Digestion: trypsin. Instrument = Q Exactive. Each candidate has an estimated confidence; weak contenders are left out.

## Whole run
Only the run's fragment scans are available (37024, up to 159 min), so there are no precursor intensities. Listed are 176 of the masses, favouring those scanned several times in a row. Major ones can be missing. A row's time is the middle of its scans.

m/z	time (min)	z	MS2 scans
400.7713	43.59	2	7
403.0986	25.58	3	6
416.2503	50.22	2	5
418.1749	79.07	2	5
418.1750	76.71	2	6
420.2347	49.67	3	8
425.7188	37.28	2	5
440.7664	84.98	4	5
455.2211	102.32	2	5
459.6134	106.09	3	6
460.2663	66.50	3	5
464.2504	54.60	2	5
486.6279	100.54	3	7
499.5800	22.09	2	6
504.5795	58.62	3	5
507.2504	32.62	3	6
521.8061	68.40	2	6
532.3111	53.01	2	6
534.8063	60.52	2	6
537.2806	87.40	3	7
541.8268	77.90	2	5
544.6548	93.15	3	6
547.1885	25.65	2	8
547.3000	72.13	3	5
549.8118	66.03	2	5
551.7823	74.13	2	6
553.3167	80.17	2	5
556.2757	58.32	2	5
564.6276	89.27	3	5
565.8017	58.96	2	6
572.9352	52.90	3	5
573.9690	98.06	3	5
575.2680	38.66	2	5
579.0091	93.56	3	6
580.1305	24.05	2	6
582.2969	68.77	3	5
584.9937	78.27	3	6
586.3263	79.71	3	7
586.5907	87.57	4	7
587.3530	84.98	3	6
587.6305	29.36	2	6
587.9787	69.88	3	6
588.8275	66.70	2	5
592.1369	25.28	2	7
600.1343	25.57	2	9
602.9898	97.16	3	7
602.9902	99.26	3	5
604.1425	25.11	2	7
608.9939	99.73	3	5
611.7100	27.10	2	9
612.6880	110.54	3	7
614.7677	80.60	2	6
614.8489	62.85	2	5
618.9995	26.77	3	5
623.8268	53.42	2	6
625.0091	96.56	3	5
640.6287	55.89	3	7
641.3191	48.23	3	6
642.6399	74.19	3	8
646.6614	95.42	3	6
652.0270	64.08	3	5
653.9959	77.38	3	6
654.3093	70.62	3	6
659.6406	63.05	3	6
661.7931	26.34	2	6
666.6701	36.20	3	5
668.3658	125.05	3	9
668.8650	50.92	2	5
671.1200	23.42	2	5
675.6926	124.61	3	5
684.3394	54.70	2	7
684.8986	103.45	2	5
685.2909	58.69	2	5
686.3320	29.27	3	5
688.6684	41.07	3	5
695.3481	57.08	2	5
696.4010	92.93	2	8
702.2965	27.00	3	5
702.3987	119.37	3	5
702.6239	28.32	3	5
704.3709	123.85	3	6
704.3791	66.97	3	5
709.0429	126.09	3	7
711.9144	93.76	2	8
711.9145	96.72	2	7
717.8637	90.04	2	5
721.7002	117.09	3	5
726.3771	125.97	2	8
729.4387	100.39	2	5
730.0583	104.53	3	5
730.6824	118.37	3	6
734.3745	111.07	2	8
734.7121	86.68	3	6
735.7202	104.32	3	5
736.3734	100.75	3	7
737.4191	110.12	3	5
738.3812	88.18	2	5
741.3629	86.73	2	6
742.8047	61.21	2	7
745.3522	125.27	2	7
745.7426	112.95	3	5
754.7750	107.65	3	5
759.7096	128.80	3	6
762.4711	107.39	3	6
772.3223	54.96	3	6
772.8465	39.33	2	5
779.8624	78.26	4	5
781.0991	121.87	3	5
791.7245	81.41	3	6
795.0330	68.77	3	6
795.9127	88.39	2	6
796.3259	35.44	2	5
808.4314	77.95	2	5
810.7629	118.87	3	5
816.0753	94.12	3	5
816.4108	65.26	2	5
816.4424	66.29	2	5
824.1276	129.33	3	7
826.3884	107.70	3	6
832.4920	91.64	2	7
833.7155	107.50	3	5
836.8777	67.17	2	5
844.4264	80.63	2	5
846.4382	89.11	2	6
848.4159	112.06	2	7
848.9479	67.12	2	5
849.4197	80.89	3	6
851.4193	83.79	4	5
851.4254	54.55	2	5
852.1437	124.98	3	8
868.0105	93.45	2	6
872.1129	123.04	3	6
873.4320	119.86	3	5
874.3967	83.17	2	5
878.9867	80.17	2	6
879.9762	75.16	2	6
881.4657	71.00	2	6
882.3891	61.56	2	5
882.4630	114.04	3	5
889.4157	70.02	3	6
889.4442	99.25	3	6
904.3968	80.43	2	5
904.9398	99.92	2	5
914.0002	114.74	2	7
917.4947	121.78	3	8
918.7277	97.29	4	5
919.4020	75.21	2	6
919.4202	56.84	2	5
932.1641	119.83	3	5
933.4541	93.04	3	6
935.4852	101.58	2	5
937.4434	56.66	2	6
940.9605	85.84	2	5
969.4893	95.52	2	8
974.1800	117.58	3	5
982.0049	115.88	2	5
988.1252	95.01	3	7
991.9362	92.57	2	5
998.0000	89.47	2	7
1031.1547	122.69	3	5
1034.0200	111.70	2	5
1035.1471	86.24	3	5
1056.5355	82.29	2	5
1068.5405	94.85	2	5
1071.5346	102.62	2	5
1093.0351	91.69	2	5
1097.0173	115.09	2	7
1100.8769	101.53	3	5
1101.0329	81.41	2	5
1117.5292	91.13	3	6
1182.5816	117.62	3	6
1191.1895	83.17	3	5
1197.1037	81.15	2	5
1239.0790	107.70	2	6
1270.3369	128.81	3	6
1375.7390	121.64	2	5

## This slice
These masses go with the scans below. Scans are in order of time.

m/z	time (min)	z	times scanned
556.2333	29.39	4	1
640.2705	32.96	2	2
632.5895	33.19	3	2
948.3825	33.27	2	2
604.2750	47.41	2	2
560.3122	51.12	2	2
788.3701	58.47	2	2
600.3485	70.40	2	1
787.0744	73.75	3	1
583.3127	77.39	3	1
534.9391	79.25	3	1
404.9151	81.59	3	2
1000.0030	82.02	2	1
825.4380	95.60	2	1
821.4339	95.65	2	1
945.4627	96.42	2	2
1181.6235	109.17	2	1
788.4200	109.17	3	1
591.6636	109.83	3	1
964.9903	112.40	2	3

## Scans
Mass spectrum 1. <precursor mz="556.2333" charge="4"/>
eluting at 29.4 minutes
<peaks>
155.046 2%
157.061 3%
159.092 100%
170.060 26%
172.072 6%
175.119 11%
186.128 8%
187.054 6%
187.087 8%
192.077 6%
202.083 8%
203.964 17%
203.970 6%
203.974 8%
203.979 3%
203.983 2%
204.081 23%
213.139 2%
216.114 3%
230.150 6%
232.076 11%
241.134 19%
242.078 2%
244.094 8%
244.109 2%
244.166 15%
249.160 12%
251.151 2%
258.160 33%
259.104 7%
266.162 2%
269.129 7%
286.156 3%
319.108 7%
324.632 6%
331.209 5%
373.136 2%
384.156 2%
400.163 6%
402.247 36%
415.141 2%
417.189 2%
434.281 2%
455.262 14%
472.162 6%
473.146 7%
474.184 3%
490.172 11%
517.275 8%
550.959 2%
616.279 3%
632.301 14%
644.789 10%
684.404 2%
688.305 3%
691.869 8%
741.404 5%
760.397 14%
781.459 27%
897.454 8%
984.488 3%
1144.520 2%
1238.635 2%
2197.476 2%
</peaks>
Proposed sequence: C[Carbamidomethyl]ASNGWGNSGSC[Carbamidomethyl]SHKDDAGVR (confident, 99%)
Annotated peaks:
mz,ion
159.092,immonium W
172.072,internal NG
175.119,y(1)
202.083,internal SN
204.081,a(2)
216.114,internal GW-CO
232.076,b(2)
244.094,internal DAG
244.109,internal GW
259.104,internal SNG
266.162,internal HK
319.108,b(3)
331.209,y(3)
402.247,y(4)
415.141,b(4)-H2O
472.162,b(5)-H2O
473.146,b(5)-NH3
490.172,b(5)
517.275,y(5)
616.279,y(11)^2
632.301,y(6)
644.789,y(12)^2
688.305,y(13)^2
760.397,y(7)
897.454,y(8)
984.488,y(9)
1144.520,y(10)

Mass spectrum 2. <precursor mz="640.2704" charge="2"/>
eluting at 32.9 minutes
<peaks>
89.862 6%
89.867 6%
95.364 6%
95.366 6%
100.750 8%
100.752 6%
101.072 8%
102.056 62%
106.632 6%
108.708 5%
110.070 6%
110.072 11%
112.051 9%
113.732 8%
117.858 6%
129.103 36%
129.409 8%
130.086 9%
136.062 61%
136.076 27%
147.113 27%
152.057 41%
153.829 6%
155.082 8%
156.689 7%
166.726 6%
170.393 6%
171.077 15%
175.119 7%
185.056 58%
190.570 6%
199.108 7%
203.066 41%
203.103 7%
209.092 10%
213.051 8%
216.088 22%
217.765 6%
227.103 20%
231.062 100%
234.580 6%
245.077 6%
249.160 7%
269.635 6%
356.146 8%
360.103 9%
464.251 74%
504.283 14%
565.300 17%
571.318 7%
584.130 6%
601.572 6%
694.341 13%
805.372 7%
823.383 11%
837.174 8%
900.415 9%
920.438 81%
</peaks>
Proposed sequence: DDEPEETPGYK (confident, 99%)
Annotated peaks:
mz,ion
102.056,immonium E
129.103,y(1)-H2O
130.086,y(1)-NH3
136.076,immonium Y
147.113,y(1)
155.082,internal PG
199.108,internal TP
203.066,a(2)
209.092,internal EP-H2O
213.051,b(2)-H2O
227.103,internal EP
231.062,b(2)
245.077,internal DE
356.146,internal EPE
360.103,b(3)
464.251,y(4)
565.300,y(5)
694.341,y(6)
805.372,y(7)-H2O
823.383,y(7)
920.438,y(8)

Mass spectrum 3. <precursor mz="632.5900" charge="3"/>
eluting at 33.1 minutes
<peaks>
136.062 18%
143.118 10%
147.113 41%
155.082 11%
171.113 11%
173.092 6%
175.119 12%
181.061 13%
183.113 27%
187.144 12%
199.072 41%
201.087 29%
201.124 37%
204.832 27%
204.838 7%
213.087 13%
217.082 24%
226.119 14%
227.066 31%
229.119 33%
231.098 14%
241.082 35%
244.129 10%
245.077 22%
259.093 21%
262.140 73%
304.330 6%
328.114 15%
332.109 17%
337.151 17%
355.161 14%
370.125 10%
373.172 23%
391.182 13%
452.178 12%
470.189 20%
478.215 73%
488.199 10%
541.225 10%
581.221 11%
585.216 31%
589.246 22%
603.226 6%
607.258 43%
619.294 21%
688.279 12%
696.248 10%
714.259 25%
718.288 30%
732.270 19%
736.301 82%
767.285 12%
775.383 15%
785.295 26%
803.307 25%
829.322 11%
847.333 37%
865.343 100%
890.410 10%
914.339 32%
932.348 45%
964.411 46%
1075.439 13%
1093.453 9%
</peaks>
Proposed sequence: EDKDDEAEVEEESEDK (confident, 99%)
Annotated peaks:
mz,ion
147.113,y(1)
173.092,internal EA-CO
201.087,internal EA
201.124,internal EV-CO
217.082,a(2)
227.066,b(2)-H2O
229.119,internal EV
231.098,y(4)-NH3^2
241.082,internal EE-H2O
244.129,y(2)-H2O
245.077,b(2)
259.093,internal EE
262.140,y(2)
332.109,internal SED
355.161,b(3)-H2O
373.172,b(3)
391.182,y(3)
470.189,b(4)-H2O
478.215,y(4)
488.199,b(4)
585.216,b(5)-H2O
589.246,y(5)-H2O
603.226,b(5)
607.258,y(5)
714.259,b(6)-H2O
718.288,y(6)-H2O
732.270,b(6)
736.301,y(6)
785.295,b(7)-H2O
803.307,b(7)
847.333,y(7)-H2O
865.343,y(7)
914.339,b(8)-H2O
932.348,b(8)
964.411,y(8)
1075.439,y(9)-H2O
1093.453,y(9)

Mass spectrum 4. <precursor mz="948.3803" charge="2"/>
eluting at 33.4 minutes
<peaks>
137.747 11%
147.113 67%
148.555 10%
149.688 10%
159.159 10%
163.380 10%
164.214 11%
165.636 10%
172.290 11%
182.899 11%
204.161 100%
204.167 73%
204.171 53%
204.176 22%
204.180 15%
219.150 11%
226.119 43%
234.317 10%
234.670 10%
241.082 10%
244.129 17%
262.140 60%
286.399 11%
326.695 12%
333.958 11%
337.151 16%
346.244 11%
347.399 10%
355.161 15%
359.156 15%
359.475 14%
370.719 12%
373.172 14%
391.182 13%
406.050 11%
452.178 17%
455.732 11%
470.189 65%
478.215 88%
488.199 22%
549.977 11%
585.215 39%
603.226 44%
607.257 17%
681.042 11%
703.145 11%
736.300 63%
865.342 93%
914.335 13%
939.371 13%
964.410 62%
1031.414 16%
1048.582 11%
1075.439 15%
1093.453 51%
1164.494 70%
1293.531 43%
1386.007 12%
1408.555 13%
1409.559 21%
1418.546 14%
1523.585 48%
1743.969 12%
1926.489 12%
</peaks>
The same neutral mass as scan 3, at another charge and at about the same time. Shared peaks include scan 3's y(2), y(3), y(4), y(5), y(6), y(7), y(8) and y(9).
Proposed sequence: EDKDDEAEVEEESEDK (confident, 99%)
Annotated peaks:
mz,ion
147.113,y(1)
244.129,y(2)-H2O
262.140,y(2)
355.161,b(3)-H2O
359.156,internal DKD
373.172,b(3)
391.182,y(3)
470.189,b(4)-H2O
478.215,y(4)
488.199,b(4)
585.215,b(5)-H2O
603.226,b(5)
607.257,y(5)
736.300,y(6)
865.342,y(7)
914.335,b(8)-H2O
939.371,p-H2O^2
964.410,y(8)
1031.414,b(9)
1075.439,y(9)-H2O
1093.453,y(9)
1164.494,y(10)
1293.531,y(11)
1408.555,y(12)
1409.559,y(12) iso1
1418.546,b(12)
1523.585,y(13)

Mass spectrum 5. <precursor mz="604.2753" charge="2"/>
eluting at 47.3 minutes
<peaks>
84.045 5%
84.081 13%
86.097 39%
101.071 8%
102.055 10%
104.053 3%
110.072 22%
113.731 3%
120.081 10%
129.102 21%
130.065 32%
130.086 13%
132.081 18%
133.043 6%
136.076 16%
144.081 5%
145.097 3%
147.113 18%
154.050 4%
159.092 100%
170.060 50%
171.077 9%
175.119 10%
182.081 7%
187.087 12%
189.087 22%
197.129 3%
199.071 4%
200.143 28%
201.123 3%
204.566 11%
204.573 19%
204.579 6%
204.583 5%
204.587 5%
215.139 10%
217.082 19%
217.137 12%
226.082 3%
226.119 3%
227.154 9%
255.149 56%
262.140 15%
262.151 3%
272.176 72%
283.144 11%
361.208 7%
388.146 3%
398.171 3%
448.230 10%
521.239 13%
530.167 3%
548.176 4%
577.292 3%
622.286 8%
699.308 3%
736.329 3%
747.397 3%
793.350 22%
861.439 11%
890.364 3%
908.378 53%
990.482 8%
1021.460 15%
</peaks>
Proposed sequence: WLDGNTC[Carbamidomethyl]VDK (confident, 99%)
Annotated peaks:
mz,ion
84.081,immonium K-NH3
86.097,immonium L/I
129.102,y(1)-H2O
130.086,y(1)-NH3
133.043,immonium C(cam)
147.113,y(1)
159.092,immonium W
262.140,y(2)
272.176,a(2)
361.208,y(3)
388.146,internal DGNT
521.239,y(4)
622.286,y(5)
736.329,y(6)
793.350,y(7)
890.364,y(8)-H2O
908.378,y(8)
1021.460,y(9)

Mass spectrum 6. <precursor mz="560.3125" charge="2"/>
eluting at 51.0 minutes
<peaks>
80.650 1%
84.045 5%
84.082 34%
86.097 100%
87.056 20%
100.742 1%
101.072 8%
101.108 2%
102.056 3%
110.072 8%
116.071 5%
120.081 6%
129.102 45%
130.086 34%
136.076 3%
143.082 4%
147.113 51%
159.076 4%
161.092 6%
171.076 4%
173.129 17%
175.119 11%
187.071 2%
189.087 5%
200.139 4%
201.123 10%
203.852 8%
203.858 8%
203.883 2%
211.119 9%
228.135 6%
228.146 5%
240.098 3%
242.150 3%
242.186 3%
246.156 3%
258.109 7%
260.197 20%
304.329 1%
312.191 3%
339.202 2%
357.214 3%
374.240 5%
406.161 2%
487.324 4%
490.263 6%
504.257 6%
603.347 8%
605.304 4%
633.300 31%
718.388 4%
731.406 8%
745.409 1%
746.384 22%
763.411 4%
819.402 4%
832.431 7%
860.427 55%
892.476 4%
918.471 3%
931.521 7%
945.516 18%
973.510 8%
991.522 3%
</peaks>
Proposed sequence: ARFEELNLK (confident, 99%)
Annotated peaks:
mz,ion
84.045,immonium E-H2O
84.082,immonium K-NH3
86.097,immonium L/I
87.056,immonium N
101.108,immonium K
102.056,immonium E
120.081,immonium F
129.102,y(1)-H2O
130.086,y(1)-NH3
147.113,y(1)
200.139,internal LN-CO
211.119,b(2)-NH3
228.135,internal LN
228.146,b(2)
242.186,y(2)-H2O
260.197,y(2)
357.214,y(3)-NH3
374.240,y(3)
406.161,internal FEE
487.324,y(4)
504.257,b(4)
605.304,a(5)
633.300,b(5)
718.388,a(6)
745.409,y(6)
746.384,b(6)
832.431,a(7)
860.427,b(7)
892.476,y(7)
945.516,a(8)
973.510,b(8)

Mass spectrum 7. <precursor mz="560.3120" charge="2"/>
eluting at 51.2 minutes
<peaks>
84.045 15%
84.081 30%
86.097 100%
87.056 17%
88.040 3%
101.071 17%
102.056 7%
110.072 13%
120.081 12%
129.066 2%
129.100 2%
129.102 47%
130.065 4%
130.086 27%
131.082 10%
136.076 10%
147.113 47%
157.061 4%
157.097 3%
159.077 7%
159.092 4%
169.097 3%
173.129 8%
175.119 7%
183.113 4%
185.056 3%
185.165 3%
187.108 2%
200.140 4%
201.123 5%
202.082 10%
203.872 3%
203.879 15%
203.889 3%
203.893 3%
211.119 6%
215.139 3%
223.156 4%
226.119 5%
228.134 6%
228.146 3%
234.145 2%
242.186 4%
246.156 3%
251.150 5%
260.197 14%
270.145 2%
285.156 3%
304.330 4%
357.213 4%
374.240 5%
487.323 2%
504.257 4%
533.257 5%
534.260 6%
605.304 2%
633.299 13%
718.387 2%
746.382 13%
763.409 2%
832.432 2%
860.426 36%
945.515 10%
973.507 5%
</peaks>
The same precursor as scan 6 and at about the same time. Shared peaks include that scan's b(5), b(6), b(7), b(8), y(1), y(2), y(3) and y(4).
Proposed sequence: ARFEELNLK (confident, 99%)
Annotated peaks:
mz,ion
84.045,immonium E-H2O
84.081,immonium K-NH3
86.097,immonium L/I
87.056,immonium N
102.056,immonium E
120.081,immonium F
129.102,y(1)-H2O
130.086,y(1)-NH3
147.113,y(1)
200.140,internal LN-CO
211.119,b(2)-NH3
228.134,internal LN
228.146,b(2)
242.186,y(2)-H2O
260.197,y(2)
357.213,y(3)-NH3
374.240,y(3)
487.323,y(4)
504.257,b(4)
605.304,a(5)
633.299,b(5)
718.387,a(6)
746.382,b(6)
832.432,a(7)
860.426,b(7)
945.515,a(8)
973.507,b(8)

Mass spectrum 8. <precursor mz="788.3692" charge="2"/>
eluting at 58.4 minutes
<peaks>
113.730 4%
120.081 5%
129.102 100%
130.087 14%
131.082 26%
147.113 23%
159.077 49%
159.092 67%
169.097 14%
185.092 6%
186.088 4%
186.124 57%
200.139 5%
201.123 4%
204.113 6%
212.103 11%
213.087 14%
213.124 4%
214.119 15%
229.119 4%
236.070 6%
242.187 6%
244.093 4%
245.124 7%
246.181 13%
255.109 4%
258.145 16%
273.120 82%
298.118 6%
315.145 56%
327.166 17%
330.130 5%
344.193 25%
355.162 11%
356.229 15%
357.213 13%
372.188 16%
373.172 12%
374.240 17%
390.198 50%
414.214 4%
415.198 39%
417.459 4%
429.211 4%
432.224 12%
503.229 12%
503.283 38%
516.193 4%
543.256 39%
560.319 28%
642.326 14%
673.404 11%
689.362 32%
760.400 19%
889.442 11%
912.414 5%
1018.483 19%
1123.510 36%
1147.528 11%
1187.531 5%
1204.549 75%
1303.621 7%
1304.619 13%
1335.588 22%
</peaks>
Proposed sequence: SANVGEEEAWINEK (confident, 99%)
Annotated peaks:
mz,ion
129.102,y(1)-H2O
130.087,y(1)-NH3
131.082,a(2)
147.113,y(1)
159.077,b(2)
159.092,immonium W
186.088,internal AN
186.124,internal NV-CO
214.119,internal NV
244.093,internal NE
245.124,a(3)
255.109,b(3)-H2O
258.145,y(2)-H2O
273.120,b(3)
330.130,internal EEA
344.193,a(4)
355.162,b(4)-NH3
372.188,b(4)
373.172,y(3)-NH3
390.198,y(3)
414.214,internal WIN
429.211,b(5)
503.283,y(4)
543.256,internal WINE
689.362,y(5)
760.400,y(6)
889.442,y(7)
1018.483,y(8)
1147.528,y(9)
1187.531,y(10)-NH3
1204.549,y(10)
1303.621,y(11)

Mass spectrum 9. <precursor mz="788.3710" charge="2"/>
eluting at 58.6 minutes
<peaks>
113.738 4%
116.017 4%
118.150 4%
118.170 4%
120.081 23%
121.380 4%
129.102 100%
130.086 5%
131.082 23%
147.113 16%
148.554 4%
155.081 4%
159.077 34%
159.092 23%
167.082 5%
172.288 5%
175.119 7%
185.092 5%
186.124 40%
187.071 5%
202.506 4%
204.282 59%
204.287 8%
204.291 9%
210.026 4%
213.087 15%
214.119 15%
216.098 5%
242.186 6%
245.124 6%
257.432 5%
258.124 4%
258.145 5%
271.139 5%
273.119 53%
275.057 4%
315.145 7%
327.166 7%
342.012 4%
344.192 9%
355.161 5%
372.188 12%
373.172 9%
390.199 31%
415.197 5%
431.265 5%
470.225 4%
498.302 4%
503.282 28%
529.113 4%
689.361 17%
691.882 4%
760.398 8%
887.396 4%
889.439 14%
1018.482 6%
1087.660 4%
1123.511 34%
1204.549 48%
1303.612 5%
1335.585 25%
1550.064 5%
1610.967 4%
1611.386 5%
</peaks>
The same precursor as scan 8 and at about the same time. Recurring here: that scan's y(3), y(4), y(5), y(6), y(7), y(8), y(10) and y(11).
Proposed sequence: SANVGEEEAWINEK (confident, 99%)
Annotated peaks:
mz,ion
129.102,y(1)-H2O
130.086,y(1)-NH3
131.082,a(2)
147.113,y(1)
159.077,b(2)
159.092,immonium W
186.124,internal NV-CO
187.071,internal GE
214.119,internal NV
245.124,a(3)
258.124,internal AW
258.145,y(2)-H2O
271.139,internal NVG
273.119,b(3)
344.192,a(4)
355.161,b(4)-NH3
372.188,b(4)
373.172,y(3)-NH3
390.199,y(3)
503.282,y(4)
689.361,y(5)
760.398,y(6)
889.439,y(7)
1018.482,y(8)
1204.549,y(10)
1303.612,y(11)

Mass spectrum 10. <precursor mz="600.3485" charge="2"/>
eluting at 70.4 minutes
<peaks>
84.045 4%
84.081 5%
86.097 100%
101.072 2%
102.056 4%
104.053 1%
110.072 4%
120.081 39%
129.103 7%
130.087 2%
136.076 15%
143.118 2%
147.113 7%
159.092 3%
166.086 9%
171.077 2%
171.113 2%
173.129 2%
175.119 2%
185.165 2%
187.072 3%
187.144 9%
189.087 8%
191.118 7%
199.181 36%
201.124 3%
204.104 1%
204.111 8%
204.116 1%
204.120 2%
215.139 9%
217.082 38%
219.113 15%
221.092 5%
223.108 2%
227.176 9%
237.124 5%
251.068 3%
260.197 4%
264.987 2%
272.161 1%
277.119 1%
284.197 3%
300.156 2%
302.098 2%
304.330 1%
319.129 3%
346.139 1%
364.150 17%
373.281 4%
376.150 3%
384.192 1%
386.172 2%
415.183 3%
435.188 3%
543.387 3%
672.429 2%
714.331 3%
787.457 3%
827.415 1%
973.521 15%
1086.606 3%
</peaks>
Proposed sequence: ILGEDEGLILK (confident, 99%)
Annotated peaks:
mz,ion
84.045,immonium E-H2O
84.081,immonium K-NH3
86.097,immonium L/I
102.056,immonium E
129.103,y(1)-H2O
130.087,y(1)-NH3
143.118,internal LG-CO
147.113,y(1)
171.113,internal LG
187.072,internal GE
199.181,a(2)
227.176,b(2)
260.197,y(2)
284.197,b(3)
300.156,internal LGE
302.098,internal GED
373.281,y(3)
415.183,internal LGED
543.387,y(5)
672.429,y(6)
714.331,b(7)
787.457,y(7)
827.415,b(8)
973.521,y(9)
1086.606,y(10)

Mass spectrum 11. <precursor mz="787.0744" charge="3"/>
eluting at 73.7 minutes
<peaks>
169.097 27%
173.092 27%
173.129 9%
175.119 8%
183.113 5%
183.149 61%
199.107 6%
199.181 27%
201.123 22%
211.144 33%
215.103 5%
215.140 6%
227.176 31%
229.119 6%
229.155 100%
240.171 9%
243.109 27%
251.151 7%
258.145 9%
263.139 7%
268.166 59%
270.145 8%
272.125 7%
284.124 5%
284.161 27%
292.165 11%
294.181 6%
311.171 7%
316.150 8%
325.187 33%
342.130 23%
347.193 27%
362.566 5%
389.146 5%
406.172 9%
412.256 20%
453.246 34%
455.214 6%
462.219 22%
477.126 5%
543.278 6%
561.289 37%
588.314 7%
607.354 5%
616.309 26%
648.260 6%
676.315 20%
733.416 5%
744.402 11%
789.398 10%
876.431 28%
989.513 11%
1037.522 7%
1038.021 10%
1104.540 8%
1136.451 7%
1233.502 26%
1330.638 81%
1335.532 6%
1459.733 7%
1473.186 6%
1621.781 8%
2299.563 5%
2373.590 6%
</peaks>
Proposed sequence: ATIPLNQYKPEDISLDVDAEK (confident, 99%)
Annotated peaks:
mz,ion
173.092,b(2)
258.145,y(2)-H2O
268.166,b(3)-H2O
316.150,internal DIS
325.187,internal PLN
342.130,internal PED
347.193,y(3)
406.172,internal NQY
453.246,internal PLNQ
455.214,internal PEDI
462.219,y(4)
543.278,y(5)-H2O
561.289,y(5)
616.309,internal PLNQY
676.315,y(6)
744.402,internal PLNQYK
789.398,y(7)
876.431,y(8)
989.513,y(9)
1037.522,y(18)^2
1038.021,y(18)^2 iso1
1104.540,y(10)
1330.638,y(12)

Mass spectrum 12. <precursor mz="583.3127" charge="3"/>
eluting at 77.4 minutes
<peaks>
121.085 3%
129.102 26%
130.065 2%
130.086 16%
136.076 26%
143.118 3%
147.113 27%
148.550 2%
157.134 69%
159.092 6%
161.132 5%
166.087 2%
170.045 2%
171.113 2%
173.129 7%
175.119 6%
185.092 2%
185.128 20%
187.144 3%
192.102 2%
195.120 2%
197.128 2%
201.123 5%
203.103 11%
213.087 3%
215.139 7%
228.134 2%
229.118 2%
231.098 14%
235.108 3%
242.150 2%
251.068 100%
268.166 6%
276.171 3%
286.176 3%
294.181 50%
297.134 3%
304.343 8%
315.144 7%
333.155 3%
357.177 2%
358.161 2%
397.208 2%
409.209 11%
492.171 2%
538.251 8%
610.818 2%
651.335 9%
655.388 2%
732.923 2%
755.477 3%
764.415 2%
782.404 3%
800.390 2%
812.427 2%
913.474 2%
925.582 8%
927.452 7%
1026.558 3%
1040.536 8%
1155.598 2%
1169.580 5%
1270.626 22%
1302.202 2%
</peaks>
Proposed sequence: ALTEIGRENILEDFK (confident, 99%)
Annotated peaks:
mz,ion
129.102,y(1)-H2O
130.086,y(1)-NH3
147.113,y(1)
157.134,a(2)
185.128,b(2)
268.166,b(3)-H2O
276.171,y(2)-H2O
286.176,b(3)
294.181,y(2)
357.177,internal ENI
358.161,internal LED
397.208,b(4)-H2O
409.209,y(3)
538.251,y(4)
610.818,y(10)^2
651.335,y(5)
764.415,y(6)
782.404,y(13)^2

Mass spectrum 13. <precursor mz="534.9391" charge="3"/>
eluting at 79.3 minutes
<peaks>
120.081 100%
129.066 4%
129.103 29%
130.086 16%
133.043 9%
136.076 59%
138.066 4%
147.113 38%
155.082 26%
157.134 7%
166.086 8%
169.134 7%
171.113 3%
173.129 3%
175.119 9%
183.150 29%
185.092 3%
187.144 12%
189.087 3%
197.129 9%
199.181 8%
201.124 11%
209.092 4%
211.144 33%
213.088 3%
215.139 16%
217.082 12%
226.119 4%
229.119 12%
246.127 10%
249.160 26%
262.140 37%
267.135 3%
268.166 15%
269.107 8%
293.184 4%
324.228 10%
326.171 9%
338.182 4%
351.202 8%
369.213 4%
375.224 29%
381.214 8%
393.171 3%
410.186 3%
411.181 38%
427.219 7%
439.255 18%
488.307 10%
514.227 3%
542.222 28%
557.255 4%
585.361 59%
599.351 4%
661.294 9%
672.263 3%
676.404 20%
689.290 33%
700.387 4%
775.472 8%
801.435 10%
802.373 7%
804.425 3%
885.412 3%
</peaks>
Proposed sequence: C[Carbamidomethyl]LHMFLTDPIIDK (confident, 99%)
Annotated peaks:
mz,ion
120.081,immonium F
129.103,y(1)-H2O
130.086,y(1)-NH3
133.043,a(1)
147.113,y(1)
183.150,internal PI-CO
185.092,internal DP-CO
187.144,internal LT-CO
189.087,internal TD-CO
197.129,internal LT-H2O
201.124,internal ID-CO
211.144,internal PI
213.088,internal DP
215.139,internal LT
217.082,internal TD
229.119,internal ID
246.127,a(2)
262.140,y(2)
269.107,internal HM
293.184,y(5)^2
324.228,internal PII
326.171,internal DPI
375.224,y(3)
393.171,b(3)-H2O
411.181,b(3)
427.219,internal LTDP
439.255,internal DPII
488.307,y(4)
514.227,a(4)
542.222,b(4)
585.361,y(5)
661.294,a(5)
689.290,b(5)
700.387,y(6)
801.435,y(7)
802.373,b(6)
885.412,b(7)-H2O

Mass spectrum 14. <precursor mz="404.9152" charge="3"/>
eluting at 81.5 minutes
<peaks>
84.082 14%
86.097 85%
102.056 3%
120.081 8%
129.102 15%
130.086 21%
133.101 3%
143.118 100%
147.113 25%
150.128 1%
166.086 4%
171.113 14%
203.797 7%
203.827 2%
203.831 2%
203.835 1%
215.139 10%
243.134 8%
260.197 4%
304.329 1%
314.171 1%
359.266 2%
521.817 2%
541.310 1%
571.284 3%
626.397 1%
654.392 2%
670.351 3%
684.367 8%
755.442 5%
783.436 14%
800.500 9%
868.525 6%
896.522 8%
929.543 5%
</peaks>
Proposed sequence: GILEAVRDVIK (confident, 99%)
Annotated peaks:
mz,ion
84.082,immonium K-NH3
86.097,immonium L/I
102.056,immonium E
129.102,y(1)-H2O
130.086,y(1)-NH3
143.118,a(2)
147.113,y(1)
171.113,b(2)
215.139,internal LE-CO
243.134,internal LE
260.197,y(2)
314.171,internal LEA
359.266,y(3)
521.817,y(9)^2
800.500,y(7)
929.543,y(8)

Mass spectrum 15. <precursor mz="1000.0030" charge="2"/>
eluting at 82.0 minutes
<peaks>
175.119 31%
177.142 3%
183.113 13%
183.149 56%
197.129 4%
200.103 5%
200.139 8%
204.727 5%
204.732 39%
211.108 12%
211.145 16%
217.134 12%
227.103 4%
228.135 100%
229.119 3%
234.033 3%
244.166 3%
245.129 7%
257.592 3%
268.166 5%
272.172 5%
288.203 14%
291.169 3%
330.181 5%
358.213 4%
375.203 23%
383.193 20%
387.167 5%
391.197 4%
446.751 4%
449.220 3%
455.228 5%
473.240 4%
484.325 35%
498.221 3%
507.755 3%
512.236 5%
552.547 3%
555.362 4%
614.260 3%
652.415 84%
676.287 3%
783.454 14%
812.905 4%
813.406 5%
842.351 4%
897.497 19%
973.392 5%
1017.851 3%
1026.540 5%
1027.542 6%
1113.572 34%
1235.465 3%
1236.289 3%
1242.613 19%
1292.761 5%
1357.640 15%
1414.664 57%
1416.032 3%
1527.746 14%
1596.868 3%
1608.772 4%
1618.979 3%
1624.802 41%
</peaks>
Proposed sequence: LNFPIGDESENMPAPVIR (confident, 99%)
Annotated peaks:
mz,ion
175.119,y(1)
183.149,internal PI-CO
197.129,internal PV
200.139,a(2)
211.108,b(2)-NH3
211.145,internal PI
217.134,internal FP-CO
228.135,b(2)
245.129,internal FP
268.166,internal PIG
288.203,y(2)
358.213,internal FPI
375.203,b(3)
383.193,internal PIGD
455.228,b(4)-NH3
484.325,y(4)
512.236,internal PIGDE
555.362,y(5)
652.415,y(6)
783.454,y(7)
812.905,y(15)^2
813.406,y(15)^2 iso1
897.497,y(8)
1026.540,y(9)
1027.542,y(9) iso1
1113.572,y(10)
1242.613,y(11)
1357.640,y(12)
1414.664,y(13)
1527.746,y(14)
1624.802,y(15)

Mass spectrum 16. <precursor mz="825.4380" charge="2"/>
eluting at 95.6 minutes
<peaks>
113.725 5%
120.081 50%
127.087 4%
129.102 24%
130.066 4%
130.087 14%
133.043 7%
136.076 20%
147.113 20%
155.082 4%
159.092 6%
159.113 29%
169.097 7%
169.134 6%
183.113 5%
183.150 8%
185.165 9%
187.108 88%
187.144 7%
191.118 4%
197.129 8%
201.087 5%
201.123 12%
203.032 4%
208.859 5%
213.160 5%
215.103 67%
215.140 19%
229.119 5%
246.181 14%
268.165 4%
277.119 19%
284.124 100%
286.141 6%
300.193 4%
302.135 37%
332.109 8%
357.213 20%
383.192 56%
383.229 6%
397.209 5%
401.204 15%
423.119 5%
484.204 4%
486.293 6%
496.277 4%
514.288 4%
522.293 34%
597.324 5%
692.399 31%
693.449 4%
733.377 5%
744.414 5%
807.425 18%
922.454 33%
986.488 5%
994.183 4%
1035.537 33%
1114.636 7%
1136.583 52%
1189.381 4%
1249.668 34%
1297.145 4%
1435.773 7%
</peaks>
Proposed sequence: DVSVLTIDDGIFEVK (confident, 99%)
Annotated peaks:
mz,ion
120.081,immonium F
129.102,y(1)-H2O
130.087,y(1)-NH3
147.113,y(1)
185.165,internal VL-CO
187.108,a(2)
187.144,internal LT-CO
197.129,internal LT-H2O
201.123,internal ID-CO
213.160,internal VL
215.103,b(2)
215.140,internal LT
229.119,internal ID
246.181,y(2)
277.119,internal FE
284.124,b(3)-H2O
286.141,internal DGI
300.193,internal SVL
302.135,b(3)
357.213,y(3)-H2O
383.192,b(4)-H2O
401.204,b(4)
486.293,a(5)
496.277,b(5)-H2O
514.288,b(5)
522.293,y(4)
597.324,b(6)-H2O
692.399,y(6)
807.425,y(7)
922.454,y(8)
1035.537,y(9)
1136.583,y(10)
1249.668,y(11)
1435.773,y(13)

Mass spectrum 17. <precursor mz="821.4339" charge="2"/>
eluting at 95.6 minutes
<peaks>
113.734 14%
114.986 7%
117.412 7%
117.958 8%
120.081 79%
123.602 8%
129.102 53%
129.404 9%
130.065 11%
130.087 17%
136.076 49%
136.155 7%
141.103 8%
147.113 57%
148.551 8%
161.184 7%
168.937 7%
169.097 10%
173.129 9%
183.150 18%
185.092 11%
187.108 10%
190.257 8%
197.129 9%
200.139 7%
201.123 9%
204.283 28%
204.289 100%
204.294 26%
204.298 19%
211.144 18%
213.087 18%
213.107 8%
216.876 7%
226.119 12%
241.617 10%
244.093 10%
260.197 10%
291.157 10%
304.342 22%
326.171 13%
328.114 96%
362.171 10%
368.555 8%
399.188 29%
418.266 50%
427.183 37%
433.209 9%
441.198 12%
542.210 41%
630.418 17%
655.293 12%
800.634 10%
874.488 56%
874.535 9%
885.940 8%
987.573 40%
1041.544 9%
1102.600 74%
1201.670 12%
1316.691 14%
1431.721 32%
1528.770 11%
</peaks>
Proposed sequence: IPDDVDIEDLVGTLK (confident, 99%)
Annotated peaks:
mz,ion
129.102,y(1)-H2O
130.087,y(1)-NH3
147.113,y(1)
183.150,a(2)
211.144,b(2)
260.197,y(2)
326.171,b(3)
328.114,internal PDD
418.266,y(4)
427.183,internal PDDV
441.198,b(4)
542.210,internal PDDVD
630.418,y(6)
655.293,b(6)
874.488,y(8)
987.573,y(9)
1102.600,y(10)
1201.670,y(11)
1316.691,y(12)
1431.721,y(13)
1528.770,y(14)

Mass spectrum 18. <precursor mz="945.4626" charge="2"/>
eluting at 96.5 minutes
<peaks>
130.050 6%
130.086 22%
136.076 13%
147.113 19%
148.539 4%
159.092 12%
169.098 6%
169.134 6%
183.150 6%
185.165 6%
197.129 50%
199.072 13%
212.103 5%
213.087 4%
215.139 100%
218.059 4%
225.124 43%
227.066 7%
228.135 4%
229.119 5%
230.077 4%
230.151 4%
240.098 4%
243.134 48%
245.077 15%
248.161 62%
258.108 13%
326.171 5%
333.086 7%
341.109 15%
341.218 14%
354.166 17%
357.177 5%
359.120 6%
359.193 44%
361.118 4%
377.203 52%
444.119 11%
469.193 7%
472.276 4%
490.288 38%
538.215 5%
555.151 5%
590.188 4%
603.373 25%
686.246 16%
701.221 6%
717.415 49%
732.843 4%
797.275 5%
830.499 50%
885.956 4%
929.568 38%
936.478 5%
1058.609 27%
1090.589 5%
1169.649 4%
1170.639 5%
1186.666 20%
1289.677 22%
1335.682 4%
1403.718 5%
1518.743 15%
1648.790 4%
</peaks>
Proposed sequence: ELEDNCQEVLNLIETK (confident, 99%)
Annotated peaks:
mz,ion
130.086,y(1)-NH3
147.113,y(1)
215.139,a(2)
218.059,internal NC
225.124,b(2)-H2O
227.066,internal ED-H2O
228.135,internal LN
229.119,internal EV
230.077,internal DN
230.151,y(2)-H2O
240.098,internal QE-H2O
243.134,b(2)
245.077,internal ED
248.161,y(2)
258.108,internal QE
333.086,internal DNC
341.109,internal EDN-H2O
341.218,internal LNL
354.166,b(3)-H2O
357.177,internal QEV
359.120,internal EDN
359.193,y(3)-H2O
361.118,internal CQE
377.203,y(3)
469.193,b(4)-H2O
472.276,y(4)-H2O
490.288,y(4)
603.373,y(5)
686.246,b(6)-H2O
717.415,y(6)
830.499,y(7)
929.568,y(8)
1058.609,y(9)
1169.649,y(10)-NH3
1186.666,y(10)
1289.677,y(11)
1403.718,y(12)
1518.743,y(13)

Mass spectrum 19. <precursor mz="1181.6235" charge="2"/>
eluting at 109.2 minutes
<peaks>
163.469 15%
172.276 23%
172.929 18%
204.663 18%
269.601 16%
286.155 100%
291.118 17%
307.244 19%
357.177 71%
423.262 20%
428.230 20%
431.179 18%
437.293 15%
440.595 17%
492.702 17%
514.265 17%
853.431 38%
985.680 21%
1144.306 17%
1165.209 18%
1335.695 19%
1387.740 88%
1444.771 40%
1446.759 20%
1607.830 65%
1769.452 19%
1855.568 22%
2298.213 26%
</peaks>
Proposed sequence: VWLQDIYGPPNIISVEDYLK (probable, 90%)
Annotated peaks:
mz,ion
286.155,b(2)
357.177,internal LQD
423.262,y(3)
428.230,internal WLQ
431.179,internal SVED
853.431,y(7)
1387.740,y(12)
1444.771,y(13)
1607.830,y(14)

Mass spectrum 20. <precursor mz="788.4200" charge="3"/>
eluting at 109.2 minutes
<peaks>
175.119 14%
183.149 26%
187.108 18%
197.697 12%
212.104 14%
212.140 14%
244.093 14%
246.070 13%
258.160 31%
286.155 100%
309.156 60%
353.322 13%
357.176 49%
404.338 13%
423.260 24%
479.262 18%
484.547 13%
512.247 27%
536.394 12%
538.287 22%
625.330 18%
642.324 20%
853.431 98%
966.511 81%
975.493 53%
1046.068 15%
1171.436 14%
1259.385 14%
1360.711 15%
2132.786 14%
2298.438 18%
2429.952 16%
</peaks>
Proposed sequence: VWLQDIYGPPNIISVEDYLK as its M+1 isotope (probable, 90%)
Annotated peaks:
mz,ion
187.108,internal SV
212.104,internal PN
244.093,internal QD
258.160,a(2)
286.155,b(2)
309.156,internal PPN
357.176,internal LQD
423.260,y(3)
538.287,y(4)
642.324,b(5)
853.431,y(7)
966.511,y(8)
975.493,b(8)

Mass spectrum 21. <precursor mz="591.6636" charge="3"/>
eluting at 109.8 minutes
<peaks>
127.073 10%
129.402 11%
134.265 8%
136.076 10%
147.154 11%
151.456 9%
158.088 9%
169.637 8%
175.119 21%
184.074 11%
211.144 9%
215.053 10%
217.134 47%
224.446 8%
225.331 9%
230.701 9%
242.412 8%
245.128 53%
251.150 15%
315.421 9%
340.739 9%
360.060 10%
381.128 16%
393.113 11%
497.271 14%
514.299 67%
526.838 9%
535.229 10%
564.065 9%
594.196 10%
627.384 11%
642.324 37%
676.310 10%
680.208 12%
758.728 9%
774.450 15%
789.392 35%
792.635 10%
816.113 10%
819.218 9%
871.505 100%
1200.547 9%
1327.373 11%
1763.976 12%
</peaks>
Proposed sequence: HLIDYFIPFLPLER (confident, 99%)
Annotated peaks:
mz,ion
136.076,immonium Y
175.119,y(1)
211.144,internal IP
217.134,internal PF-CO
245.128,internal PF
251.150,b(2)
497.271,y(4)-NH3
514.299,y(4)
627.384,y(5)
642.324,b(5)
774.450,y(6)
789.392,b(6)
871.505,y(7)

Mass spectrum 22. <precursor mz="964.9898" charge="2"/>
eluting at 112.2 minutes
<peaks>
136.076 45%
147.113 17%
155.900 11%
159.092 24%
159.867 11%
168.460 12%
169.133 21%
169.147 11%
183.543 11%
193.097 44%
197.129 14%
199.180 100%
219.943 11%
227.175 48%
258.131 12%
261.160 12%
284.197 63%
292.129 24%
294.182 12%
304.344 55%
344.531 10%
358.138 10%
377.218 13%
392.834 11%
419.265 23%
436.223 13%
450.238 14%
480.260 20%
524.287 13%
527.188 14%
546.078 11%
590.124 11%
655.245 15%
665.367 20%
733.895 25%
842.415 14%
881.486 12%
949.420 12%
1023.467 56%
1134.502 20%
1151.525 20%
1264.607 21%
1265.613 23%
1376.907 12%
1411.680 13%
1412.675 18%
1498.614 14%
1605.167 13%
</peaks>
Proposed sequence: LLGYAFLQWNDQWFK (confident, 99%)
Annotated peaks:
mz,ion
136.076,immonium Y
147.113,y(1)
159.092,immonium W
199.180,a(2)
227.175,b(2)
261.160,internal FL
284.197,b(3)
292.129,internal GYA
294.182,y(2)
358.138,internal NDQ
480.260,y(3)
665.367,b(6)
1023.467,y(7)
1134.502,y(8)-NH3
1151.525,y(8)
1264.607,y(9)
1265.613,y(9) iso1
1411.680,y(10)
1412.675,y(10) iso1

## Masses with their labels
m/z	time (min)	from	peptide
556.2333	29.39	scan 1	C[Carbamidomethyl]ASNGWGNSGSC[Carbamidomethyl]SHKDDAGVR
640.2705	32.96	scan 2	DDEPEETPGYK
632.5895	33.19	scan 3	EDKDDEAEVEEESEDK
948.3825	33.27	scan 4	EDKDDEAEVEEESEDK
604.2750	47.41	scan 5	WLDGNTC[Carbamidomethyl]VDK
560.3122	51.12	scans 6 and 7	ARFEELNLK
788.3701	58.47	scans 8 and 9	SANVGEEEAWINEK
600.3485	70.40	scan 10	ILGEDEGLILK
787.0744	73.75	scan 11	ATIPLNQYKPEDISLDVDAEK
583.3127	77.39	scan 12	ALTEIGRENILEDFK
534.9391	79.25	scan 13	C[Carbamidomethyl]LHMFLTDPIIDK
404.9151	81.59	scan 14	GILEAVRDVIK
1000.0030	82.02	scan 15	LNFPIGDESENMPAPVIR
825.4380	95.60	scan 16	DVSVLTIDDGIFEVK
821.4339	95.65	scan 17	IPDDVDIEDLVGTLK
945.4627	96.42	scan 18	ELEDNCQEVLNLIETK
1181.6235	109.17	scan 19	VWLQDIYGPPNIISVEDYLK
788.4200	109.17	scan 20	VWLQDIYGPPNIISVEDYLK as its M+1 isotope
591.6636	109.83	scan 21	HLIDYFIPFLPLER
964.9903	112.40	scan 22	LLGYAFLQWNDQWFK